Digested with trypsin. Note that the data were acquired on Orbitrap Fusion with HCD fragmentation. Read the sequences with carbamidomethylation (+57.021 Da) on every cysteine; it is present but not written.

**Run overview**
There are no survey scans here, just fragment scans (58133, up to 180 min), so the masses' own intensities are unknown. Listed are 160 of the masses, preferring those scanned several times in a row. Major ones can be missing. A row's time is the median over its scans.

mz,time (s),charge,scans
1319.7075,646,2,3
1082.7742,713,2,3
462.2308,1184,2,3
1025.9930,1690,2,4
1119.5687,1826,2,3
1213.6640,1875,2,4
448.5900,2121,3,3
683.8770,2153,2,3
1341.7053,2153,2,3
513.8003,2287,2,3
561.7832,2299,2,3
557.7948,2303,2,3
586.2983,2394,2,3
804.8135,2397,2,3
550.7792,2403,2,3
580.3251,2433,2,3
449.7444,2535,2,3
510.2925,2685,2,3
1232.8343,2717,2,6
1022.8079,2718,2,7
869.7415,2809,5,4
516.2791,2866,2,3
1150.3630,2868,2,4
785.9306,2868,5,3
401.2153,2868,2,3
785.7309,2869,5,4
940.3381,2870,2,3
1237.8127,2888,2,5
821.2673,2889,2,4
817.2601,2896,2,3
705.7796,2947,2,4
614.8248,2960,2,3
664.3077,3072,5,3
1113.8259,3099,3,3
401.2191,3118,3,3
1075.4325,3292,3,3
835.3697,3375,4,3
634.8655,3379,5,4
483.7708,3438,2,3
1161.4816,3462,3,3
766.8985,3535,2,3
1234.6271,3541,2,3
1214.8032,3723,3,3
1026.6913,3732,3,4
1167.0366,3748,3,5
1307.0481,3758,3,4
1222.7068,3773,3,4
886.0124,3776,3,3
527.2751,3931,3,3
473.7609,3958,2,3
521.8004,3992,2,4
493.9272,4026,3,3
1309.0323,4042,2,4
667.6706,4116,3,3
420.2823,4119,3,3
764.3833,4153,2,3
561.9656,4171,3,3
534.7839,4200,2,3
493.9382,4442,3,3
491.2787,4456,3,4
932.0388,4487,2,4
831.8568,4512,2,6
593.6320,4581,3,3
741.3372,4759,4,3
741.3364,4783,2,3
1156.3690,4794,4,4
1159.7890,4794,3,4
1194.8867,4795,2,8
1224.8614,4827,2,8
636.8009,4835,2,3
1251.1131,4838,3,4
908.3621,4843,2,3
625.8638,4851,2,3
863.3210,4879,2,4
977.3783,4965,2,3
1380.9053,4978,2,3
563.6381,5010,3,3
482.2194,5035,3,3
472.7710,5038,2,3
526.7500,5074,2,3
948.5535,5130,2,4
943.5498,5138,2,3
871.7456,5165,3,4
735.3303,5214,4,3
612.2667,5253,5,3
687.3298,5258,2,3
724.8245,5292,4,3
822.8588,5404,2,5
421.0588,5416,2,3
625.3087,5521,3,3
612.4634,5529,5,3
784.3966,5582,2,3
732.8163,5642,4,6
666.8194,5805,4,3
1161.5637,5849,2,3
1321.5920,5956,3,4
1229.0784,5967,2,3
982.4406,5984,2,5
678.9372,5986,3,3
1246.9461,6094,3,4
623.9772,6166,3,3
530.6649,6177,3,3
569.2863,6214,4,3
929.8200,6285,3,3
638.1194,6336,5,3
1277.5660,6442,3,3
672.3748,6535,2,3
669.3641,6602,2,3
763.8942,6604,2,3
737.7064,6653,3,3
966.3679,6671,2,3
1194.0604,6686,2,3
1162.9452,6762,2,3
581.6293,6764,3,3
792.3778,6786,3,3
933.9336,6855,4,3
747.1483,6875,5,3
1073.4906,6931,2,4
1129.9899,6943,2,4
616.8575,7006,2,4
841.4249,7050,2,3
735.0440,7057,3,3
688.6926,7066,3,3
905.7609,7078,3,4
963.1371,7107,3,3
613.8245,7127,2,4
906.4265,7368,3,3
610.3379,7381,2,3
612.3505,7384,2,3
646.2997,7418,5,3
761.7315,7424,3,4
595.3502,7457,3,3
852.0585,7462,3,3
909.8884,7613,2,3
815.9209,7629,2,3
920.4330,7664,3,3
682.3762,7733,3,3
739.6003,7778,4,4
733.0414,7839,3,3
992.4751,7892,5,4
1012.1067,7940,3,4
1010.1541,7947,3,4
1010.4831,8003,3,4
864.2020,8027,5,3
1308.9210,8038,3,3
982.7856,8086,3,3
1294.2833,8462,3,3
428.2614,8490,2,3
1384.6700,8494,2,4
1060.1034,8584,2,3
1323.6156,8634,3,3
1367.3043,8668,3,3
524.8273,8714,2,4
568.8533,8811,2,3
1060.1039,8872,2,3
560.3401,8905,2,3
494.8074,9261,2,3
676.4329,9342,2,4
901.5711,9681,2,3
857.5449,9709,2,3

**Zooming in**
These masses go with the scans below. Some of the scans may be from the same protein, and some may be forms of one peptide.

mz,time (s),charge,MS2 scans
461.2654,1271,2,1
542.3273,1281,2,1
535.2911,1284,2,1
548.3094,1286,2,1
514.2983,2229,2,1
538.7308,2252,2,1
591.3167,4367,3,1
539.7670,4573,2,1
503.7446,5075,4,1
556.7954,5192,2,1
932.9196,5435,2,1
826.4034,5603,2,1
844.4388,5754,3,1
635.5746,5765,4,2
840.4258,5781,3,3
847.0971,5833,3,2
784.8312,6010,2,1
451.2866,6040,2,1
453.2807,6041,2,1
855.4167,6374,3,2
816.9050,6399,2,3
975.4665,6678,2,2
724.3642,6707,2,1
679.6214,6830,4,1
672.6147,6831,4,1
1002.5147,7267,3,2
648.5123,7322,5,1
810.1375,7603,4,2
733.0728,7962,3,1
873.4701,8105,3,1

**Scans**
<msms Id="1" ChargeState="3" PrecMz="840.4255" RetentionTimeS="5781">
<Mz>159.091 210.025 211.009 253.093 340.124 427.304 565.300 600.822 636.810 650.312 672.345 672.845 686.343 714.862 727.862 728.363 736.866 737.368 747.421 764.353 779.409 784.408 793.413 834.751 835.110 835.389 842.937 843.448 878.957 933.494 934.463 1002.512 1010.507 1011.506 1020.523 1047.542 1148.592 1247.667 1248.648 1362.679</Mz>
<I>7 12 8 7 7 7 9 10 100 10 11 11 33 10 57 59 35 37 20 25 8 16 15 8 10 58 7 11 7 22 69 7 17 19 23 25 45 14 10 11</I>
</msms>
Candidate: VRYTQVWSHDVTIVANSTEASR
Conf.: very high, 99%
Identified fragments: 650.312 is y6; 764.353 is y7; 835.389 is y8; 934.463 is y9; 1047.542 is y10; 1148.592 is y11; 1247.667 is y12; 1362.679 is y13; 747.421 is b6; 933.494 is b7; 1020.523 is b8; 636.810 is b10 2+; 686.343 is b11 2+; 736.866 is b12 2+; 793.413 is b13 2+; 842.937 is b14 2+; 672.845 is y13-H2O 2+; 1002.512 is b8-H2O; 727.862 is b12-H2O 2+; 728.363 is b12-NH3 2+; 784.408 is b13-H2O 2+; 834.751 is precursor-NH3 3+; 253.093 is HD internal; 340.124 is SHD internal; 159.091 is imm W; 737.368 is b12 2+ M+1

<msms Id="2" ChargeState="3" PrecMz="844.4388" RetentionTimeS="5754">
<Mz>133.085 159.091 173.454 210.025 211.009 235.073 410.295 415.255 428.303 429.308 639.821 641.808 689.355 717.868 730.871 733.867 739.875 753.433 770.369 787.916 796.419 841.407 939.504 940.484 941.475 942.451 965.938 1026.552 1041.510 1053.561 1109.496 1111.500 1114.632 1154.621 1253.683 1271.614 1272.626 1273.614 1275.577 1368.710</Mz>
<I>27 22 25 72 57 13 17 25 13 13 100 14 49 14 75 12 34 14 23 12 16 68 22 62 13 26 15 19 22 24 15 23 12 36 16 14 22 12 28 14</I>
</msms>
Candidate: VR(+6.02)YTQVWSHDVTIVANSTEASR(+6.02)
Conf.: high, 90%
Identified fragments: 770.369 is y7; 841.407 is y8; 940.484 is y9; 1053.561 is y10; 1154.621 is y11; 1253.683 is y12; 1368.710 is y13; 753.433 is b6; 939.504 is b7; 1026.552 is b8; 639.821 is b10 2+; 689.355 is b11 2+; 739.875 is b12 2+; 796.419 is b13 2+; 730.871 is b12-H2O 2+; 787.916 is b13-NH3 2+; 159.091 is imm W

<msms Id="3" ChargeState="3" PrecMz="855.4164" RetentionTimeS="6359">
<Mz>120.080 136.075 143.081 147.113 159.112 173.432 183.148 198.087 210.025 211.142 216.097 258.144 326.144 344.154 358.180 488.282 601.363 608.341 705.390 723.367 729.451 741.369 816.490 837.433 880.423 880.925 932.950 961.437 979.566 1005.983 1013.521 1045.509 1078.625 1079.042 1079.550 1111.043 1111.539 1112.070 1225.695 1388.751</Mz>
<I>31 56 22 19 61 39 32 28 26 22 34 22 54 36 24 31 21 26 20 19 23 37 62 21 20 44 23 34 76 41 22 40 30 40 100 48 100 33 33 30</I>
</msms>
Candidate: NTQPIM(+15.99)DTDGSYFVYSKLNVQK
Conf.: very high, 99%
Identified fragments: 147.113 is y1; 488.282 is y4; 601.363 is y5; 729.451 is y6; 816.490 is y7; 979.566 is y8; 1078.625 is y9; 1225.695 is y10; 1388.751 is y11; 1005.983 is y17 2+; 1111.043 is y19 2+; 216.097 is b2; 344.154 is b3; 258.144 is y2-NH3; 1079.042 is y19-CH4SO 2+; 198.087 is b2-H2O; 326.144 is b3-H2O; 183.148 is PI-CO internal; 211.142 is PI internal; 358.180 is PIM(+15.99) internal; 120.080 is imm F; 136.075 is imm Y; 1079.550 is y19-CH4SO 2+ M+1; 1111.539 is y19 2+ M+1

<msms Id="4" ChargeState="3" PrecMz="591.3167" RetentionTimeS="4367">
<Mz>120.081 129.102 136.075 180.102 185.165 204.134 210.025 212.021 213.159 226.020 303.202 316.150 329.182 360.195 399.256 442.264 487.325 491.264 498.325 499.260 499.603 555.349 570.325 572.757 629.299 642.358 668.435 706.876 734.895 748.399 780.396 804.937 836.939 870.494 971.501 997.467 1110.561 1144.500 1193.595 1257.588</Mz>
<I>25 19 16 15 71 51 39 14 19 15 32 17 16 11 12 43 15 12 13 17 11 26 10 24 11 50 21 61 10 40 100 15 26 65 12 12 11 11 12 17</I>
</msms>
Candidate: VLM(+15.99)EGVRPSNADALVGK
Conf.: very high, 99%
Identified fragments: 204.134 is y2; 303.202 is y3; 487.325 is y5; 642.358 is y13 2+; 706.876 is y14 2+; 780.396 is y15 2+; 836.939 is y16 2+; 213.159 is b2; 360.195 is b3; 129.102 is y1-H2O; 399.256 is y4-NH3; 748.399 is y15-CH4SO 2+; 804.937 is y16-CH4SO 2+; 185.165 is a2

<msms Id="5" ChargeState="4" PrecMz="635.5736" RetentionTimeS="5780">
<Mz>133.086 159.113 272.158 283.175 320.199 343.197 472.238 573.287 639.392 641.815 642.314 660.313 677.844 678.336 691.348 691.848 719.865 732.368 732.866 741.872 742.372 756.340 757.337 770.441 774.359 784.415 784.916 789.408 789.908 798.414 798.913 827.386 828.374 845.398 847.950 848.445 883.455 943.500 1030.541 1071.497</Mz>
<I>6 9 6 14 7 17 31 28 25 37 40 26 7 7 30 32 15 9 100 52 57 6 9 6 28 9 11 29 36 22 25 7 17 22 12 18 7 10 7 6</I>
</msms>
Candidate: VR(+10.01)YTQVWSHDVTIVANSTEASR(+10.01)
Conf.: very high, 99%
Identified fragments: 272.158 is y2; 343.197 is y3; 472.238 is y4; 573.287 is y5; 660.313 is y6; 774.359 is y7; 845.398 is y8; 943.500 is b7; 1030.541 is b8; 641.815 is b10 2+; 691.348 is b11 2+; 741.872 is b12 2+; 798.414 is b13 2+; 847.950 is b14 2+; 883.455 is b15 2+; 642.314 is y6-H2O; 756.340 is y7-H2O; 757.337 is y7-NH3; 827.386 is y8-H2O; 828.374 is y8-NH3; 677.844 is y13-H2O 2+; 678.336 is y13-NH3 2+; 732.866 is b12-H2O 2+; 789.408 is b13-H2O 2+; 789.908 is b13-NH3 2+; 691.848 is b11 2+ M+1; 742.372 is b12 2+ M+1; 798.913 is b13 2+ M+1; 848.445 is b14 2+ M+1

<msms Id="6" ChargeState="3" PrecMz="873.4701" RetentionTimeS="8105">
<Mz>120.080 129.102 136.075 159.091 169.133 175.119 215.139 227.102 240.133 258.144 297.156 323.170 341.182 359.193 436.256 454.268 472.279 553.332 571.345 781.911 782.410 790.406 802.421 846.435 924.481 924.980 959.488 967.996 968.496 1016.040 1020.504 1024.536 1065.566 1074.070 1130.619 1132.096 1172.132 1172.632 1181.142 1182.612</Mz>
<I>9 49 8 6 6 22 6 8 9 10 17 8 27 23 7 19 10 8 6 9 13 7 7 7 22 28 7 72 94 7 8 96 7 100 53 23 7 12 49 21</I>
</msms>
Candidate: (+42.01)-SKTIVLSVGEATRTLTEIQSTADR
Conf.: moderate, 80%
Lower-ranked matches: SK(+42.01)TIVLSVGEATRTLTEIQSTADR [very low, 5%]
Identified fragments, taking the likeliest candidate: 175.119 is y1; 790.406 is y7; 1020.504 is y9; 781.911 is y14 2+; 846.435 is y15 2+; 924.481 is y17 2+; 967.996 is y18 2+; 1024.536 is y19 2+; 1074.070 is y20 2+; 1130.619 is y21 2+; 1181.142 is y22 2+; 258.144 is b2; 359.193 is b3; 472.279 is b4; 571.345 is b5; 959.488 is y18-NH3 2+; 1065.566 is y20-NH3 2+; 1172.132 is y22-H2O 2+; 1172.632 is y22-NH3 2+; 240.133 is b2-H2O; 341.182 is b3-H2O; 454.268 is b4-H2O; 553.332 is b5-H2O; 215.139 is TI internal; 782.410 is y14 2+ M+1; 924.980 is y17 2+ M+1; 968.496 is y18 2+ M+1

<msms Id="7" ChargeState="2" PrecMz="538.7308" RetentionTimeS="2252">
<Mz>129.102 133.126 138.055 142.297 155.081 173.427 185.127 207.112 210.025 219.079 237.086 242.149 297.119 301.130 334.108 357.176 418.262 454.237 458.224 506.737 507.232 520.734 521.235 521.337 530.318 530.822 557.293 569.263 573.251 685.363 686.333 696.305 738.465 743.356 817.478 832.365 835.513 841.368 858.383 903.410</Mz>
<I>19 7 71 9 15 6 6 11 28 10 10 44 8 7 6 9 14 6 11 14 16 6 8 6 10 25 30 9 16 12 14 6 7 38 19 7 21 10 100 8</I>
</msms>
Candidate: M(+15.99)EGGEVTGDR(+10.01)
Conf.: very high, 98%
Identified fragments: 185.127 is y1; 357.176 is y3; 458.224 is y4; 557.293 is y5; 686.333 is y6; 743.356 is y7; 334.108 is b3

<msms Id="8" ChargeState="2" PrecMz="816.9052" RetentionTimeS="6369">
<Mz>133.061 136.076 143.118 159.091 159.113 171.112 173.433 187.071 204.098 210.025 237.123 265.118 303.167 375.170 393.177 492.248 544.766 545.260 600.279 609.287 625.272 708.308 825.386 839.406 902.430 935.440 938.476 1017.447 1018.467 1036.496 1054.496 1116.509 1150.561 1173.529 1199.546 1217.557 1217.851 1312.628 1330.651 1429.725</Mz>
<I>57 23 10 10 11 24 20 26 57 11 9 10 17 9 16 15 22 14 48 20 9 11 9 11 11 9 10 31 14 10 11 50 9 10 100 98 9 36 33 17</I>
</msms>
Candidate: YTQVWSHDVTIVAN
Conf.: very high, 99%
Identified fragments: 133.061 is y1; 204.098 is y2; 303.167 is y3; 265.118 is b2; 393.177 is b3; 492.248 is b4; 902.430 is b7; 1017.447 is b8; 1116.509 is b9; 1217.557 is b10; 609.287 is b10 2+; 1330.651 is b11; 1429.725 is b12; 187.071 is y2-NH3; 938.476 is y9-NH3; 375.170 is b3-H2O; 1199.546 is b10-H2O; 600.279 is b10-H2O 2+; 1312.628 is b11-H2O; 237.123 is a2; 143.118 is VA-CO internal; 171.112 is VA internal; 136.076 is imm Y; 159.091 is imm W

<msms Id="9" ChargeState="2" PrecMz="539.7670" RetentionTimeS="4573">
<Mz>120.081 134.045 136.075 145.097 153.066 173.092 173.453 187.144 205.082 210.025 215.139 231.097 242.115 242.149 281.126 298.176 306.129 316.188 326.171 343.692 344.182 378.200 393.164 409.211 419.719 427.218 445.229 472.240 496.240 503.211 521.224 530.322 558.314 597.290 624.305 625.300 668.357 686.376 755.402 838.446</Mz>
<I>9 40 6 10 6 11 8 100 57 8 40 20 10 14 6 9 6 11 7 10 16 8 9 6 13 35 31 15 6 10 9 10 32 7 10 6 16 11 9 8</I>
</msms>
Candidate: TLTEIQSTAD
Conf.: very high, 99%
Identified fragments: 134.045 is y1; 205.082 is y2; 306.129 is y3; 393.164 is y4; 521.224 is y5; 215.139 is b2; 316.188 is b3; 445.229 is b4; 558.314 is b5; 686.376 is b6; 503.211 is y5-H2O; 298.176 is b3-H2O; 427.218 is b4-H2O; 668.357 is b6-H2O; 755.402 is b7-H2O; 187.144 is a2; 530.322 is a5; 145.097 is TA-CO internal; 173.092 is TA internal; 231.097 is TE internal; 242.149 is IQ internal; 326.171 is LTE-H2O internal; 344.182 is LTE internal; 472.240 is TEIQ internal

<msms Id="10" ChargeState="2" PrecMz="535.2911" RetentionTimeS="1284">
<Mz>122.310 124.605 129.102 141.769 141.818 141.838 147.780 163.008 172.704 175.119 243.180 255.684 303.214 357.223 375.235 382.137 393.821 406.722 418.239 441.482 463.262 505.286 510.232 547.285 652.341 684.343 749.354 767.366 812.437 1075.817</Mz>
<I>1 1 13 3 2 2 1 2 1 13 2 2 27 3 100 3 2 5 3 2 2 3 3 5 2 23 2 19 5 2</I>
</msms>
Candidate: SGLKHEDKR
Conf.: very high, 99%
Source protein: SERPINE1 mRNA-binding protein 1 (SERBP1, Q8NC51)
Identified fragments: 175.119 is y1; 303.214 is y2; 418.239 is y3; 547.285 is y4; 684.343 is y5; 812.437 is y6; 406.722 is y6 2+; 463.262 is y7 2+; 652.341 is b6; 767.366 is b7; 505.286 is b5-H2O; 749.354 is b7-H2O; 382.137 is HED internal; 510.232 is KHED internal

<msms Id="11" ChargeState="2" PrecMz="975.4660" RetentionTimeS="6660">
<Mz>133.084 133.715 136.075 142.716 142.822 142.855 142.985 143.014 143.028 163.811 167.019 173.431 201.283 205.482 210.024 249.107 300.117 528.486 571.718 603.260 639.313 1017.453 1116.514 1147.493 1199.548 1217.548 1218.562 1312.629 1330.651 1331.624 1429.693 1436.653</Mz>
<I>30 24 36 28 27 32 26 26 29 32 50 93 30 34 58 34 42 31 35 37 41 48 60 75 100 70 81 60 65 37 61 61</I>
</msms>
Relative to scan 8, the neutral mass is about 317.12 Da heavier. Recurring here: that scan's b8, b9, b10 and b11.
Candidate: YTQVWSHDVTIVANSTE
Conf.: high, 90%
Identified fragments: 249.107 is y2; 1017.453 is b8; 1116.514 is b9; 1217.548 is b10; 1330.651 is b11; 1429.693 is b12; 603.260 is y6-NH3; 1199.548 is b10-H2O; 1312.629 is b11-H2O; 136.075 is imm Y; 1218.562 is b10 M+1

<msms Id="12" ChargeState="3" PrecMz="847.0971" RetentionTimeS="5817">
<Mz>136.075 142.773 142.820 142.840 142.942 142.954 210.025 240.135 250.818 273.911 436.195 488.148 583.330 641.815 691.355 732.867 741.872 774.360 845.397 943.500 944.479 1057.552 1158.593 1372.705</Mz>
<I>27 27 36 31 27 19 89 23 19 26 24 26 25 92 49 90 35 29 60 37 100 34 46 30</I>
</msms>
Same neutral mass as scan 5, in a different charge state. The peaks in common include scan 5's b7, b10 2+, b11 2+, b12 2+, y7 and y8.
Candidate: VR(+10.01)YTQVWSHDVTIVANSTEASR(+10.01)
Conf.: high, 90%
Identified fragments: 774.360 is y7; 845.397 is y8; 944.479 is y9; 1057.552 is y10; 1158.593 is y11; 1372.705 is y13; 943.500 is b7; 641.815 is b10 2+; 691.355 is b11 2+; 741.872 is b12 2+; 732.867 is b12-H2O 2+; 136.075 is imm Y

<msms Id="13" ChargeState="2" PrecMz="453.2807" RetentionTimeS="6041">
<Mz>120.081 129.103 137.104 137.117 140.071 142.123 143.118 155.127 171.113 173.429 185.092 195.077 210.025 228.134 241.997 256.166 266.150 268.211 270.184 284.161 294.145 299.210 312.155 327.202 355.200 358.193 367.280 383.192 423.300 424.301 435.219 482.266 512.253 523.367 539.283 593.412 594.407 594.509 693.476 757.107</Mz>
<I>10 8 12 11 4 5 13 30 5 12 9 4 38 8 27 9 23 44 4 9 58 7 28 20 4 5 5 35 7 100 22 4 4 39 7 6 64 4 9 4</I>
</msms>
Candidate: VADPVGVLK(+8.01)
Conf.: very high, 98%
Identified fragments: 155.127 is y1; 268.211 is y2; 367.280 is y3; 424.301 is y4; 523.367 is y5; 171.113 is b2; 383.192 is b4; 482.266 is b5; 539.283 is b6; 137.117 is y1-H2O; 143.118 is a2; 355.200 is a4; 256.166 is VGV internal; 270.184 is GVL internal; 312.155 is DPV internal

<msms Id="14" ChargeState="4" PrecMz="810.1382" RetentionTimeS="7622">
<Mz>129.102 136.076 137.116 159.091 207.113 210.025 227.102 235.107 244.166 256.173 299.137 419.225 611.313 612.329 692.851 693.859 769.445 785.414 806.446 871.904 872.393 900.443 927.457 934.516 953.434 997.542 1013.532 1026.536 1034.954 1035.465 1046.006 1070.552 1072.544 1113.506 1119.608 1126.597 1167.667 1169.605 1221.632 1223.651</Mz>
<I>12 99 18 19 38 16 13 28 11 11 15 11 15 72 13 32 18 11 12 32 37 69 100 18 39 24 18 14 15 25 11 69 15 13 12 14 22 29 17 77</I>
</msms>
Candidate: ISRVEAEDLGVYYCFQGSHVPYTFGGGTK
Conf.: high, 90%
Identified fragments: 419.225 is y5; 927.457 is y9; 1026.536 is y10; 871.904 is y16 2+; 953.434 is y17 2+; 1034.954 is y18 2+; 785.414 is b7; 900.443 is b8; 1013.532 is b9; 1070.552 is b10; 1169.605 is b11; 129.102 is y1-H2O; 136.076 is imm Y; 1035.465 is y18 2+ M+1

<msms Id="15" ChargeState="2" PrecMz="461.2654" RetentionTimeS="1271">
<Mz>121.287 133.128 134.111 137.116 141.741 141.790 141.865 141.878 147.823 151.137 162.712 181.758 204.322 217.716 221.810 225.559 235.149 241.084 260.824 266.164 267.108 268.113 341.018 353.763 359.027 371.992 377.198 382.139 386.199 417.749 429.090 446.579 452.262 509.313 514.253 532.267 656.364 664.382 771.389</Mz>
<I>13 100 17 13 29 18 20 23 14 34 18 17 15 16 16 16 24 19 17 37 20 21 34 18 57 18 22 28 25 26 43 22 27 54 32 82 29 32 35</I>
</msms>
Candidate: SGLK(+4.03)HEDK(+4.03)
Conf.: very high, 99%
Source protein: SERPINE1 mRNA-binding protein 1 (SERBP1, Q8NC51)
Identified fragments: 151.137 is y1; 266.164 is y2; 532.267 is y4; 664.382 is y5; 417.749 is y7 2+; 656.364 is b6; 771.389 is b7; 386.199 is b7 2+; 133.128 is y1-H2O; 134.111 is y1-NH3; 377.198 is y3-H2O; 514.253 is y4-H2O; 509.313 is b5-H2O; 452.262 is precursor-H2O 2+; 267.108 is HE internal

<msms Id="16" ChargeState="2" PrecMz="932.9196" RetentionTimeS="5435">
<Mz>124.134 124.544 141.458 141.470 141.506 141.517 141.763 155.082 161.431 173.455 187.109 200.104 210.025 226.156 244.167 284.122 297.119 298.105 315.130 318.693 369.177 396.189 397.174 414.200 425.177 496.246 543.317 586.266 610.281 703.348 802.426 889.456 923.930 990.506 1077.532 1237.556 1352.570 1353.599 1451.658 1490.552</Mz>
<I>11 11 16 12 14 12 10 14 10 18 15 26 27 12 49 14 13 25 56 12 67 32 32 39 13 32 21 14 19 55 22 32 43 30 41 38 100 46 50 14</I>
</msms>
Candidate: QADVVDCSTSVCGELPK
Conf.: high, 90%
Identified fragments: 244.167 is y2; 543.317 is y5; 703.348 is y6; 802.426 is y7; 889.456 is y8; 990.506 is y9; 1077.532 is y10; 1237.556 is y11; 1352.570 is y12; 1451.658 is y13; 200.104 is b2; 315.130 is b3; 414.200 is b4; 226.156 is y2-H2O; 297.119 is b3-H2O; 298.105 is b3-NH3; 396.189 is b4-H2O; 397.174 is b4-NH3; 496.246 is b5-NH3; 610.281 is b6-H2O; 923.930 is precursor-H2O 2+; 187.109 is SV internal

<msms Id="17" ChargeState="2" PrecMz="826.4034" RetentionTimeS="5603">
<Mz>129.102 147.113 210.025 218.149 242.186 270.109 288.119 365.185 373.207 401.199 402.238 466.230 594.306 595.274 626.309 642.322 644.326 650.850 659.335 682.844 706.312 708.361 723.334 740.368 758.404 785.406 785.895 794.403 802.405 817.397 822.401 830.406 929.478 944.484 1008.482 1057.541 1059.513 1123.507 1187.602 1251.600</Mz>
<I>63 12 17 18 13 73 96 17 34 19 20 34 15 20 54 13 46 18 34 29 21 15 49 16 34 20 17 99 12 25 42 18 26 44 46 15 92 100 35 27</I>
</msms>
Candidate: ATDLKDWVQETM(+15.99)AK
Conf.: very high, 99%
Identified fragments: 147.113 is y1; 218.149 is y2; 365.185 is y3; 466.230 is y4; 595.274 is y5; 723.334 is y6; 822.401 is y7; 1008.482 is y8; 1123.507 is y9; 1251.600 is y10; 626.309 is y10 2+; 682.844 is y11 2+; 740.368 is y12 2+; 288.119 is b3; 401.199 is b4; 644.326 is b6; 830.406 is b7; 929.478 is b8; 1057.541 is b9; 129.102 is y1-H2O; 659.335 is y6-CH4SO; 706.312 is y6-NH3; 758.404 is y7-CH4SO; 944.484 is y8-CH4SO; 1059.513 is y9-CH4SO; 1187.602 is y10-CH4SO; 594.306 is y10-CH4SO 2+; 650.850 is y11-CH4SO 2+; 708.361 is y12-CH4SO 2+; 270.109 is b3-H2O; 373.207 is a4; 802.405 is a7; 794.403 is precursor-CH4SO 2+; 817.397 is precursor-H2O 2+; 242.186 is LK internal

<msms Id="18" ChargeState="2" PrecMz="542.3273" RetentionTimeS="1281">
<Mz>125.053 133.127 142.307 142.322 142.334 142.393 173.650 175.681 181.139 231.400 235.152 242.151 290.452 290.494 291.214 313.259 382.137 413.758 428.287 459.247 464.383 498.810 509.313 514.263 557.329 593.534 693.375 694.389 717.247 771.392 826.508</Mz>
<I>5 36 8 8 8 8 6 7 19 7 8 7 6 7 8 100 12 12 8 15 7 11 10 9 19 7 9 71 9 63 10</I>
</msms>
Relative to scan 15, the neutral mass is about 162.12 Da heavier. Recurring here: that scan's b7. Shifted by that mass, divided by the ion's charge: that scan's y1 to 313.259 (y2 here), y2 to 428.287 (y3 here), y4 to 694.389 (y5 here), y5 to 826.508 (y6 here), y7 2+ to 498.810 (y8 2+ here).
Candidate: SGLK(+4.03)HEDK(+4.03)R(+6.02)
Conf.: very high, 99%
Source protein: SERPINE1 mRNA-binding protein 1 (SERBP1, Q8NC51)
Identified fragments: 181.139 is y1; 313.259 is y2; 428.287 is y3; 557.329 is y4; 694.389 is y5; 826.508 is y6; 413.758 is y6 2+; 498.810 is y8 2+; 771.392 is b7; 509.313 is b5-H2O; 382.137 is HED internal

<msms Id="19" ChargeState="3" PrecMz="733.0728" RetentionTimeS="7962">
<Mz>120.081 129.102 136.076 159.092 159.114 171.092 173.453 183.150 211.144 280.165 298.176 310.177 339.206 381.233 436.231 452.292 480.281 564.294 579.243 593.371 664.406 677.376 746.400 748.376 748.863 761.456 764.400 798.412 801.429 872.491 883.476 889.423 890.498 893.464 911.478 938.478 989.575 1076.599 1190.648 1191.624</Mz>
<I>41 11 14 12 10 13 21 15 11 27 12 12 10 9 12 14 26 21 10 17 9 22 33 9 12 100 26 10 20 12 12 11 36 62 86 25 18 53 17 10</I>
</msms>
Candidate: AGGLHQLSFPLSVEPALGIYK
Conf.: very high, 99%
Identified fragments: 310.177 is y2; 480.281 is y4; 593.371 is y5; 664.406 is y6; 761.456 is y7; 381.233 is y7 2+; 890.498 is y8; 989.575 is y9; 1076.599 is y10; 436.231 is b5; 564.294 is b6; 677.376 is b7; 764.400 is b8; 911.478 is b9; 129.102 is y1-H2O; 872.491 is y8-H2O; 746.400 is b8-H2O; 893.464 is b9-H2O; 1190.648 is b12-H2O; 1191.624 is b12-NH3; 883.476 is a9; 183.150 is PL-CO internal; 211.144 is PL internal; 280.165 is PLS-H2O internal; 298.176 is PLS internal; 339.206 is PALG internal; 452.292 is PALGI internal; 120.081 is imm F; 136.076 is imm Y

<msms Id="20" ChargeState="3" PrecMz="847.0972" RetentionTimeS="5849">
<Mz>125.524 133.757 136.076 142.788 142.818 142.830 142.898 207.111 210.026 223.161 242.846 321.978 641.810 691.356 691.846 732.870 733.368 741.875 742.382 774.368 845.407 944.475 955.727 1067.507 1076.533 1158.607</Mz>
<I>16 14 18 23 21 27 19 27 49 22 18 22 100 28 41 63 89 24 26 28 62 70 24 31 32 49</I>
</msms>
Same precursor as scan 12. Shared peaks include that scan's b11 2+, b12 2+, y7, y8, y9 and y11.
Candidate: VR(+10.01)YTQVWSHDVTIVANSTEASR(+10.01)
Conf.: high, 90%
Identified fragments: 774.368 is y7; 845.407 is y8; 944.475 is y9; 1158.607 is y11; 691.356 is b11 2+; 741.875 is b12 2+; 732.870 is b12-H2O 2+; 733.368 is b12-NH3 2+; 136.076 is imm Y; 742.382 is b12 2+ M+1

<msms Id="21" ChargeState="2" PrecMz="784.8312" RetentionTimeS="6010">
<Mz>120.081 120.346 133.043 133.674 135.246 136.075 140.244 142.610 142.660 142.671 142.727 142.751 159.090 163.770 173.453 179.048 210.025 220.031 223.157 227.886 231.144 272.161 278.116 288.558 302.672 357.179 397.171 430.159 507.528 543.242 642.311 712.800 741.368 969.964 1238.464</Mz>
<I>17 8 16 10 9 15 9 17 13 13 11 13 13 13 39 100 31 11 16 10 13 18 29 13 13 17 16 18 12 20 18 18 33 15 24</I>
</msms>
Candidate: LDQADVVDCSTSVC
Conf.: high, 90%
Identified fragments: 179.048 is y1; 278.116 is y2; 357.179 is b3; 543.242 is b5; 642.311 is b6; 741.368 is b7; 430.159 is DQAD internal; 133.043 is imm C(cam)

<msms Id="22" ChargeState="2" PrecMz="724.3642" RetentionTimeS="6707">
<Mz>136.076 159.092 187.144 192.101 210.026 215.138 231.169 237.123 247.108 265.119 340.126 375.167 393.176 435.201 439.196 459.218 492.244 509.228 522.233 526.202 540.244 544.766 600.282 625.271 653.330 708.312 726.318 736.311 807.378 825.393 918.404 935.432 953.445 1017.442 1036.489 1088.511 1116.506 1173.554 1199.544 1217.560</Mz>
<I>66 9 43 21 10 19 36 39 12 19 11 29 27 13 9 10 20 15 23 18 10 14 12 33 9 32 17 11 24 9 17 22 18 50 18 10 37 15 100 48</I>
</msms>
Relative to scan 8, this peptide measures about 185.08 Da lighter. The peaks in common include scan 8's b2, b3, b4, b8, b9 and b10.
Candidate: YTQVWSHDVTIV
Conf.: very high, 99%
Identified fragments: 231.169 is y2; 265.119 is b2; 393.176 is b3; 492.244 is b4; 1017.442 is b8; 509.228 is b8 2+; 1116.506 is b9; 1217.560 is b10; 247.108 is b2-H2O; 375.167 is b3-H2O; 1199.544 is b10-H2O; 600.282 is b10-H2O 2+; 237.123 is a2; 1088.511 is a9; 187.144 is TI-CO internal; 215.138 is TI internal; 340.126 is SHD internal; 439.196 is SHDV internal; 526.202 is WSHD internal; 136.076 is imm Y; 159.092 is imm W

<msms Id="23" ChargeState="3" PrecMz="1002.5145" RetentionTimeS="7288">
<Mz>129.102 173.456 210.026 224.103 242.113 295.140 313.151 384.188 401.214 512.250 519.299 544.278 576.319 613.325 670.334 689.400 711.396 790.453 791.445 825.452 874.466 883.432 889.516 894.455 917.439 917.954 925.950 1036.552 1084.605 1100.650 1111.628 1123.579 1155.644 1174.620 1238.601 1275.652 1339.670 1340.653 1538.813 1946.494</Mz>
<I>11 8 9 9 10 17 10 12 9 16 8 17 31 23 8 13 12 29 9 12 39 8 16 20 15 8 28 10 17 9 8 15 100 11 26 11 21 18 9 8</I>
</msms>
Candidate: no peptide assigned

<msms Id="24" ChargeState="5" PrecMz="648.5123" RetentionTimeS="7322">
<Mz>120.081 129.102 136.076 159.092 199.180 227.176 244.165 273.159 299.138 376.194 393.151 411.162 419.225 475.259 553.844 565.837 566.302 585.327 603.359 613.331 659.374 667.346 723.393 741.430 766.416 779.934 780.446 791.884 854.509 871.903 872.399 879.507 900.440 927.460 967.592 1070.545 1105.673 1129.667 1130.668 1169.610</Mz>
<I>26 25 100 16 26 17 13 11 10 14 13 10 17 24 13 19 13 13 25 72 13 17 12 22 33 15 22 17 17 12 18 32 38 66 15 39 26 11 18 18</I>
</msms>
Candidate: ISRVEAEDLGVYYCFQGSHVPYTFGGGTK isolated at M+1
Conf.: high, 90%
Identified fragments: 419.225 is y5; 566.302 is y6; 667.346 is y7; 927.460 is y9; 791.884 is y15 2+; 871.903 is y16 2+; 585.327 is b5; 900.440 is b8; 1070.545 is b10; 1169.610 is b11; 129.102 is y1-H2O; 120.081 is imm F; 136.076 is imm Y; 872.399 is y16 2+ M+1

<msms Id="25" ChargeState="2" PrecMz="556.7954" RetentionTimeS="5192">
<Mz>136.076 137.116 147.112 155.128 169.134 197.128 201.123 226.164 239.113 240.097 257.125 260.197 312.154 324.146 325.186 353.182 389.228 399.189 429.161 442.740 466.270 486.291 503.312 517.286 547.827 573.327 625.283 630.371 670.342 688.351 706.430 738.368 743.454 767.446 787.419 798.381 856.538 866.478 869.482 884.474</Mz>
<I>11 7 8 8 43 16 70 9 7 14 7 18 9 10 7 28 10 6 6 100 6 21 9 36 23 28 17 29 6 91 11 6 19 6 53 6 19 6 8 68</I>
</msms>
Candidate: DIPVDSPELK
Conf.: very high, 99%
Identified fragments: 147.112 is y1; 260.197 is y2; 486.291 is y4; 573.327 is y5; 688.351 is y6; 787.419 is y7; 884.474 is y8; 442.740 is y8 2+; 670.342 is y6-H2O; 201.123 is a2; 169.134 is PV-CO internal; 197.128 is PV internal; 312.154 is PVD internal; 399.189 is PVDS internal; 429.161 is DSPE internal; 625.283 is PVDSPE internal

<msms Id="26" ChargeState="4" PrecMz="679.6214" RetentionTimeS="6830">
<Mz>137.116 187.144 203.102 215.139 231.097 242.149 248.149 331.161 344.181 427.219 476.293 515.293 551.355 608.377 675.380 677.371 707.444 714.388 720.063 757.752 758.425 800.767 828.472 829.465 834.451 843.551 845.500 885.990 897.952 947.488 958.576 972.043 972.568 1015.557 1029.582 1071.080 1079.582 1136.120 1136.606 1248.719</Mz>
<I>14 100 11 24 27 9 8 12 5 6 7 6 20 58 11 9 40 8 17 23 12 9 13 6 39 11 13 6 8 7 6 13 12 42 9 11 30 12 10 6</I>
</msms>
Candidate: TLTEIQSTADR(+10.01)QIFEEK(+8.01)VGPLVGR(+10.01)
Conf.: very high, 99%
Identified fragments: 242.149 is y2; 551.355 is y5; 608.377 is y6; 707.444 is y7; 843.551 is y8; 1248.719 is y11; 828.472 is y14 2+; 885.990 is y15 2+; 972.043 is y17 2+; 1015.557 is y18 2+; 677.371 is y18 3+; 1079.582 is y19 2+; 720.063 is y19 3+; 1136.120 is y20 2+; 757.752 is y20 3+; 800.767 is y21 3+; 834.451 is y22 3+; 215.139 is b2; 1071.080 is y19-NH3 2+; 427.219 is b4-H2O; 187.144 is a2; 203.102 is TE-CO internal; 231.097 is TE internal; 344.181 is LTE internal

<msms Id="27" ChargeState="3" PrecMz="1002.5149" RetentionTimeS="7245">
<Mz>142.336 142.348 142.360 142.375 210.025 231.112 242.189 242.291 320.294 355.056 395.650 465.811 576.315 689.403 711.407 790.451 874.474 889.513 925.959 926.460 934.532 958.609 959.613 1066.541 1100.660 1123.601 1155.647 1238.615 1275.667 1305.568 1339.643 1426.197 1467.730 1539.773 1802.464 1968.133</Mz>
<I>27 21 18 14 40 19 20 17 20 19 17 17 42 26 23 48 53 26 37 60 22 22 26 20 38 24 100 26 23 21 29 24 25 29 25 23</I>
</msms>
Candidate: unassigned

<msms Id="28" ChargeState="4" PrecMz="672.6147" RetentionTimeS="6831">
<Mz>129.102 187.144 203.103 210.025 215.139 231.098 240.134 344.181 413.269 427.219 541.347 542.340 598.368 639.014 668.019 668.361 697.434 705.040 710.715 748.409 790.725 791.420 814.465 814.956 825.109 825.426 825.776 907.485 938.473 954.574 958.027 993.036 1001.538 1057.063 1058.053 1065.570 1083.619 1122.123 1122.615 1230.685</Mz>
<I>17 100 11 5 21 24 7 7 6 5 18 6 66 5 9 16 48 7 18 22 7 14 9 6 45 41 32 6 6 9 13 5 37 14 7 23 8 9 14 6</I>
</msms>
Compared with scan 26, this peptide measures about 28.03 Da lighter. Shared peaks include scan 26's b2. Moved by the same mass, divided by the ion's charge: that scan's y14 2+ to 814.465, y17 2+ to 958.027, y18 2+ to 1001.538, y18 3+ to 668.019, y19 2+ to 1065.570.
Candidate: TLTEIQSTADRQIFEEKVGPLVGR
Conf.: very high, 99%
Identified fragments: 541.347 is y5; 598.368 is y6; 697.434 is y7; 413.269 is y8 2+; 954.574 is y9; 1083.619 is y10; 1230.685 is y11; 814.465 is y14 2+; 958.027 is y17 2+; 639.014 is y17 3+; 1001.538 is y18 2+; 668.019 is y18 3+; 1065.570 is y19 2+; 710.715 is y19 3+; 1122.123 is y20 2+; 748.409 is y20 3+; 791.420 is y21 3+; 825.109 is y22 3+; 215.139 is b2; 993.036 is y18-NH3 2+; 1057.063 is y19-NH3 2+; 427.219 is b4-H2O; 187.144 is a2; 668.361 is precursor-NH3 4+; 203.103 is TE-CO internal; 231.098 is TE internal; 344.181 is LTE internal; 1122.615 is y20 2+ M+1

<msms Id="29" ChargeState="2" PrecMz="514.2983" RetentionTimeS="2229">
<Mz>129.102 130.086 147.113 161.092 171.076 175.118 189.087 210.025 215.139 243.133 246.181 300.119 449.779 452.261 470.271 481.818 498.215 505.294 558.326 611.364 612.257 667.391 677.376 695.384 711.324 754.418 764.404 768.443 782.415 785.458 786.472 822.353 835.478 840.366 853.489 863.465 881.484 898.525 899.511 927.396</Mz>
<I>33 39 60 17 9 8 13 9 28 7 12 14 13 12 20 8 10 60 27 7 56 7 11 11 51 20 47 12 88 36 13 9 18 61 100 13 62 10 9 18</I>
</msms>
Candidate: ELARPGASVK
Conf.: very high, 99%
Identified fragments: 147.113 is y1; 246.181 is y2; 558.326 is y6; 785.458 is y8; 449.779 is y9 2+; 243.133 is b2; 470.271 is b4; 695.384 is b7; 782.415 is b8; 881.484 is b9; 129.102 is y1-H2O; 130.086 is y1-NH3; 768.443 is y8-NH3; 452.261 is b4-H2O; 677.376 is b7-H2O; 764.404 is b8-H2O; 863.465 is b9-H2O; 215.139 is a2; 667.391 is a7; 754.418 is a8; 853.489 is a9; 505.294 is precursor-H2O 2+
Probably co-isolated: TSEVNCYR (2+, m/z 514.73): 175.118 is y1; 189.087 is b2; 498.215 is y3; 612.257 is y4; 711.324 is y5; 840.366 is y6; 927.396 is y7

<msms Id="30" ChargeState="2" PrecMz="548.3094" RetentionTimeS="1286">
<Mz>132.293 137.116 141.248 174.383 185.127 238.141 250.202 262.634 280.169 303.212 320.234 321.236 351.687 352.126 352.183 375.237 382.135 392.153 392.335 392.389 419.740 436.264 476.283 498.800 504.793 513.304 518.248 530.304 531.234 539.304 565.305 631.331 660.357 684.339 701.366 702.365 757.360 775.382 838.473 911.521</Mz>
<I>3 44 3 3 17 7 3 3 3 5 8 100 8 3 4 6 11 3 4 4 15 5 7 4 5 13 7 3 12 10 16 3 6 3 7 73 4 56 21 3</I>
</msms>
Relative to scan 10, the neutral mass is about 26.04 Da heavier. Shifted by that mass, divided by the ion's charge: scan 10's y6 to 838.473, y6 2+ to 419.740, y7 2+ to 476.283.
Candidate: SGLK(+8.01)HEDK(+8.01)R(+10.01)
Conf.: very high, 99%
Source protein: SERPINE1 mRNA-binding protein 1 (SERBP1, Q8NC51)
Identified fragments: 185.127 is y1; 321.236 is y2; 436.264 is y3; 565.305 is y4; 702.365 is y5; 351.687 is y5 2+; 838.473 is y6; 419.740 is y6 2+; 476.283 is y7 2+; 504.793 is y8 2+; 660.357 is b6; 775.382 is b7; 513.304 is b5-H2O; 539.304 is precursor-H2O 2+; 250.202 is LK(+8.01) internal; 382.135 is HED internal; 518.248 is K(+8.01)HED internal

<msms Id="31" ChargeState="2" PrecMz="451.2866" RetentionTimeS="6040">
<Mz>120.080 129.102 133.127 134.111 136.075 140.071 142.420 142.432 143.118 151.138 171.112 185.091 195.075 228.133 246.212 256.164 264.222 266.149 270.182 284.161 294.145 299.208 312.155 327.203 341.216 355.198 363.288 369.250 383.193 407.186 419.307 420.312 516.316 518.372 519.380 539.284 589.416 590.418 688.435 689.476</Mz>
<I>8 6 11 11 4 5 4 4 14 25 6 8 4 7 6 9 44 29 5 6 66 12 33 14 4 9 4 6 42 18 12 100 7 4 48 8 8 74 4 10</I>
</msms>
Against scan 13, the neutral mass is about 3.99 Da lighter. The peaks in common include that scan's b2, b4 and b6. Moved by the same mass: scan 13's y1 to 151.138, y2 to 264.222, y3 to 363.288, y4 to 420.312, y5 to 519.380.
Candidate: VADPVGVLK(+4.03)
Conf.: very high, 99%
Identified fragments: 151.138 is y1; 264.222 is y2; 363.288 is y3; 420.312 is y4; 519.380 is y5; 171.112 is b2; 383.193 is b4; 539.284 is b6; 133.127 is y1-H2O; 134.111 is y1-NH3; 246.212 is y2-H2O; 143.118 is a2; 355.198 is a4; 256.164 is VGV internal; 270.182 is GVL internal; 312.155 is DPV internal; 369.250 is VGVL internal

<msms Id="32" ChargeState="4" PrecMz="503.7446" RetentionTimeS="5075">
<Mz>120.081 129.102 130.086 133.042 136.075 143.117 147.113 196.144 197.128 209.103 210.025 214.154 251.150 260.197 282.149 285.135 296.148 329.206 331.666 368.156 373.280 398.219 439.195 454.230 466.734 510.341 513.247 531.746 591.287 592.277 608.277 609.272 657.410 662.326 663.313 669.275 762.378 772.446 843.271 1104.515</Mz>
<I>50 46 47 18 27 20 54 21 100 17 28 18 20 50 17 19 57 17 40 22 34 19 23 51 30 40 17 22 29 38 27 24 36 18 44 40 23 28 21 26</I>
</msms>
Candidate: QLTEHAVEGDCDFHILK
Conf.: very high, 99%
Identified fragments: 147.113 is y1; 260.197 is y2; 373.280 is y3; 510.341 is y4; 657.410 is y5; 329.206 is y5 2+; 466.734 is y7 2+; 1104.515 is y9; 129.102 is y1-H2O; 130.086 is y1-NH3; 608.277 is y10-H2O 2+; 454.230 is b4-H2O; 591.287 is b5-H2O; 592.277 is b5-NH3; 296.148 is b5-H2O 2+; 662.326 is b6-H2O; 663.313 is b6-NH3; 331.666 is b6-H2O 2+; 762.378 is b7-NH3; 531.746 is b10-H2O 2+; 669.275 is b12-H2O 2+; 214.154 is a2; 209.103 is HA internal; 251.150 is HI internal; 285.135 is FH internal; 368.156 is TEH internal; 398.219 is FHI internal; 439.195 is TEHA internal; 513.247 is DFHI internal; 120.081 is imm F; 133.042 is imm C(cam)

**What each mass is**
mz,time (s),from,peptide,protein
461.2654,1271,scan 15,SGLK(+4.03)HEDK(+4.03),SERBP1
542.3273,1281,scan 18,SGLK(+4.03)HEDK(+4.03)R(+6.02),SERBP1
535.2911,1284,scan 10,SGLKHEDKR,SERBP1
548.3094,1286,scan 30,SGLK(+8.01)HEDK(+8.01)R(+10.01),SERBP1
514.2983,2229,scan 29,ELARPGASVK,-
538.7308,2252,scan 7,M(+15.99)EGGEVTGDR(+10.01),-
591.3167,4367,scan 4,VLM(+15.99)EGVRPSNADALVGK,-
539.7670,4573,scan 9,TLTEIQSTAD,-
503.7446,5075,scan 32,QLTEHAVEGDCDFHILK,-
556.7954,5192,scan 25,DIPVDSPELK,-
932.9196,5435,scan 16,QADVVDCSTSVCGELPK,-
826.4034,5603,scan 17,ATDLKDWVQETM(+15.99)AK,-
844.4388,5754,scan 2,VR(+6.02)YTQVWSHDVTIVANSTEASR(+6.02),-
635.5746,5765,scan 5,VR(+10.01)YTQVWSHDVTIVANSTEASR(+10.01),-
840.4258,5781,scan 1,VRYTQVWSHDVTIVANSTEASR,-
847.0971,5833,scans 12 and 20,VR(+10.01)YTQVWSHDVTIVANSTEASR(+10.01),-
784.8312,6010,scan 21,LDQADVVDCSTSVC,-
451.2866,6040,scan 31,VADPVGVLK(+4.03),-
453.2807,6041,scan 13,VADPVGVLK(+8.01),-
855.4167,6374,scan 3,NTQPIM(+15.99)DTDGSYFVYSKLNVQK,-
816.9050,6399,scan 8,YTQVWSHDVTIVAN,-
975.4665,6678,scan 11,YTQVWSHDVTIVANSTE,-
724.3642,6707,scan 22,YTQVWSHDVTIV,-
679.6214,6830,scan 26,TLTEIQSTADR(+10.01)QIFEEK(+8.01)VGPLVGR(+10.01),-
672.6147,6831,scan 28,TLTEIQSTADRQIFEEKVGPLVGR,-
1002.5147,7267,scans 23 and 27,unlabelled,-
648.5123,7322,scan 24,ISRVEAEDLGVYYCFQGSHVPYTFGGGTK isolated at M+1,-
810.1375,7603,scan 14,ISRVEAEDLGVYYCFQGSHVPYTFGGGTK,-
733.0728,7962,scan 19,AGGLHQLSFPLSVEPALGIYK,-
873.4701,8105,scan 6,(+42.01)-SKTIVLSVGEATRTLTEIQSTADR (site uncertain),-

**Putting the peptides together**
- Scans 10, 15, 18 and 30: 2 peptides of SERPINE1 mRNA-binding protein 1 (SERBP1, Q8NC51). These scans cover residues 208-216 of its 408 residues.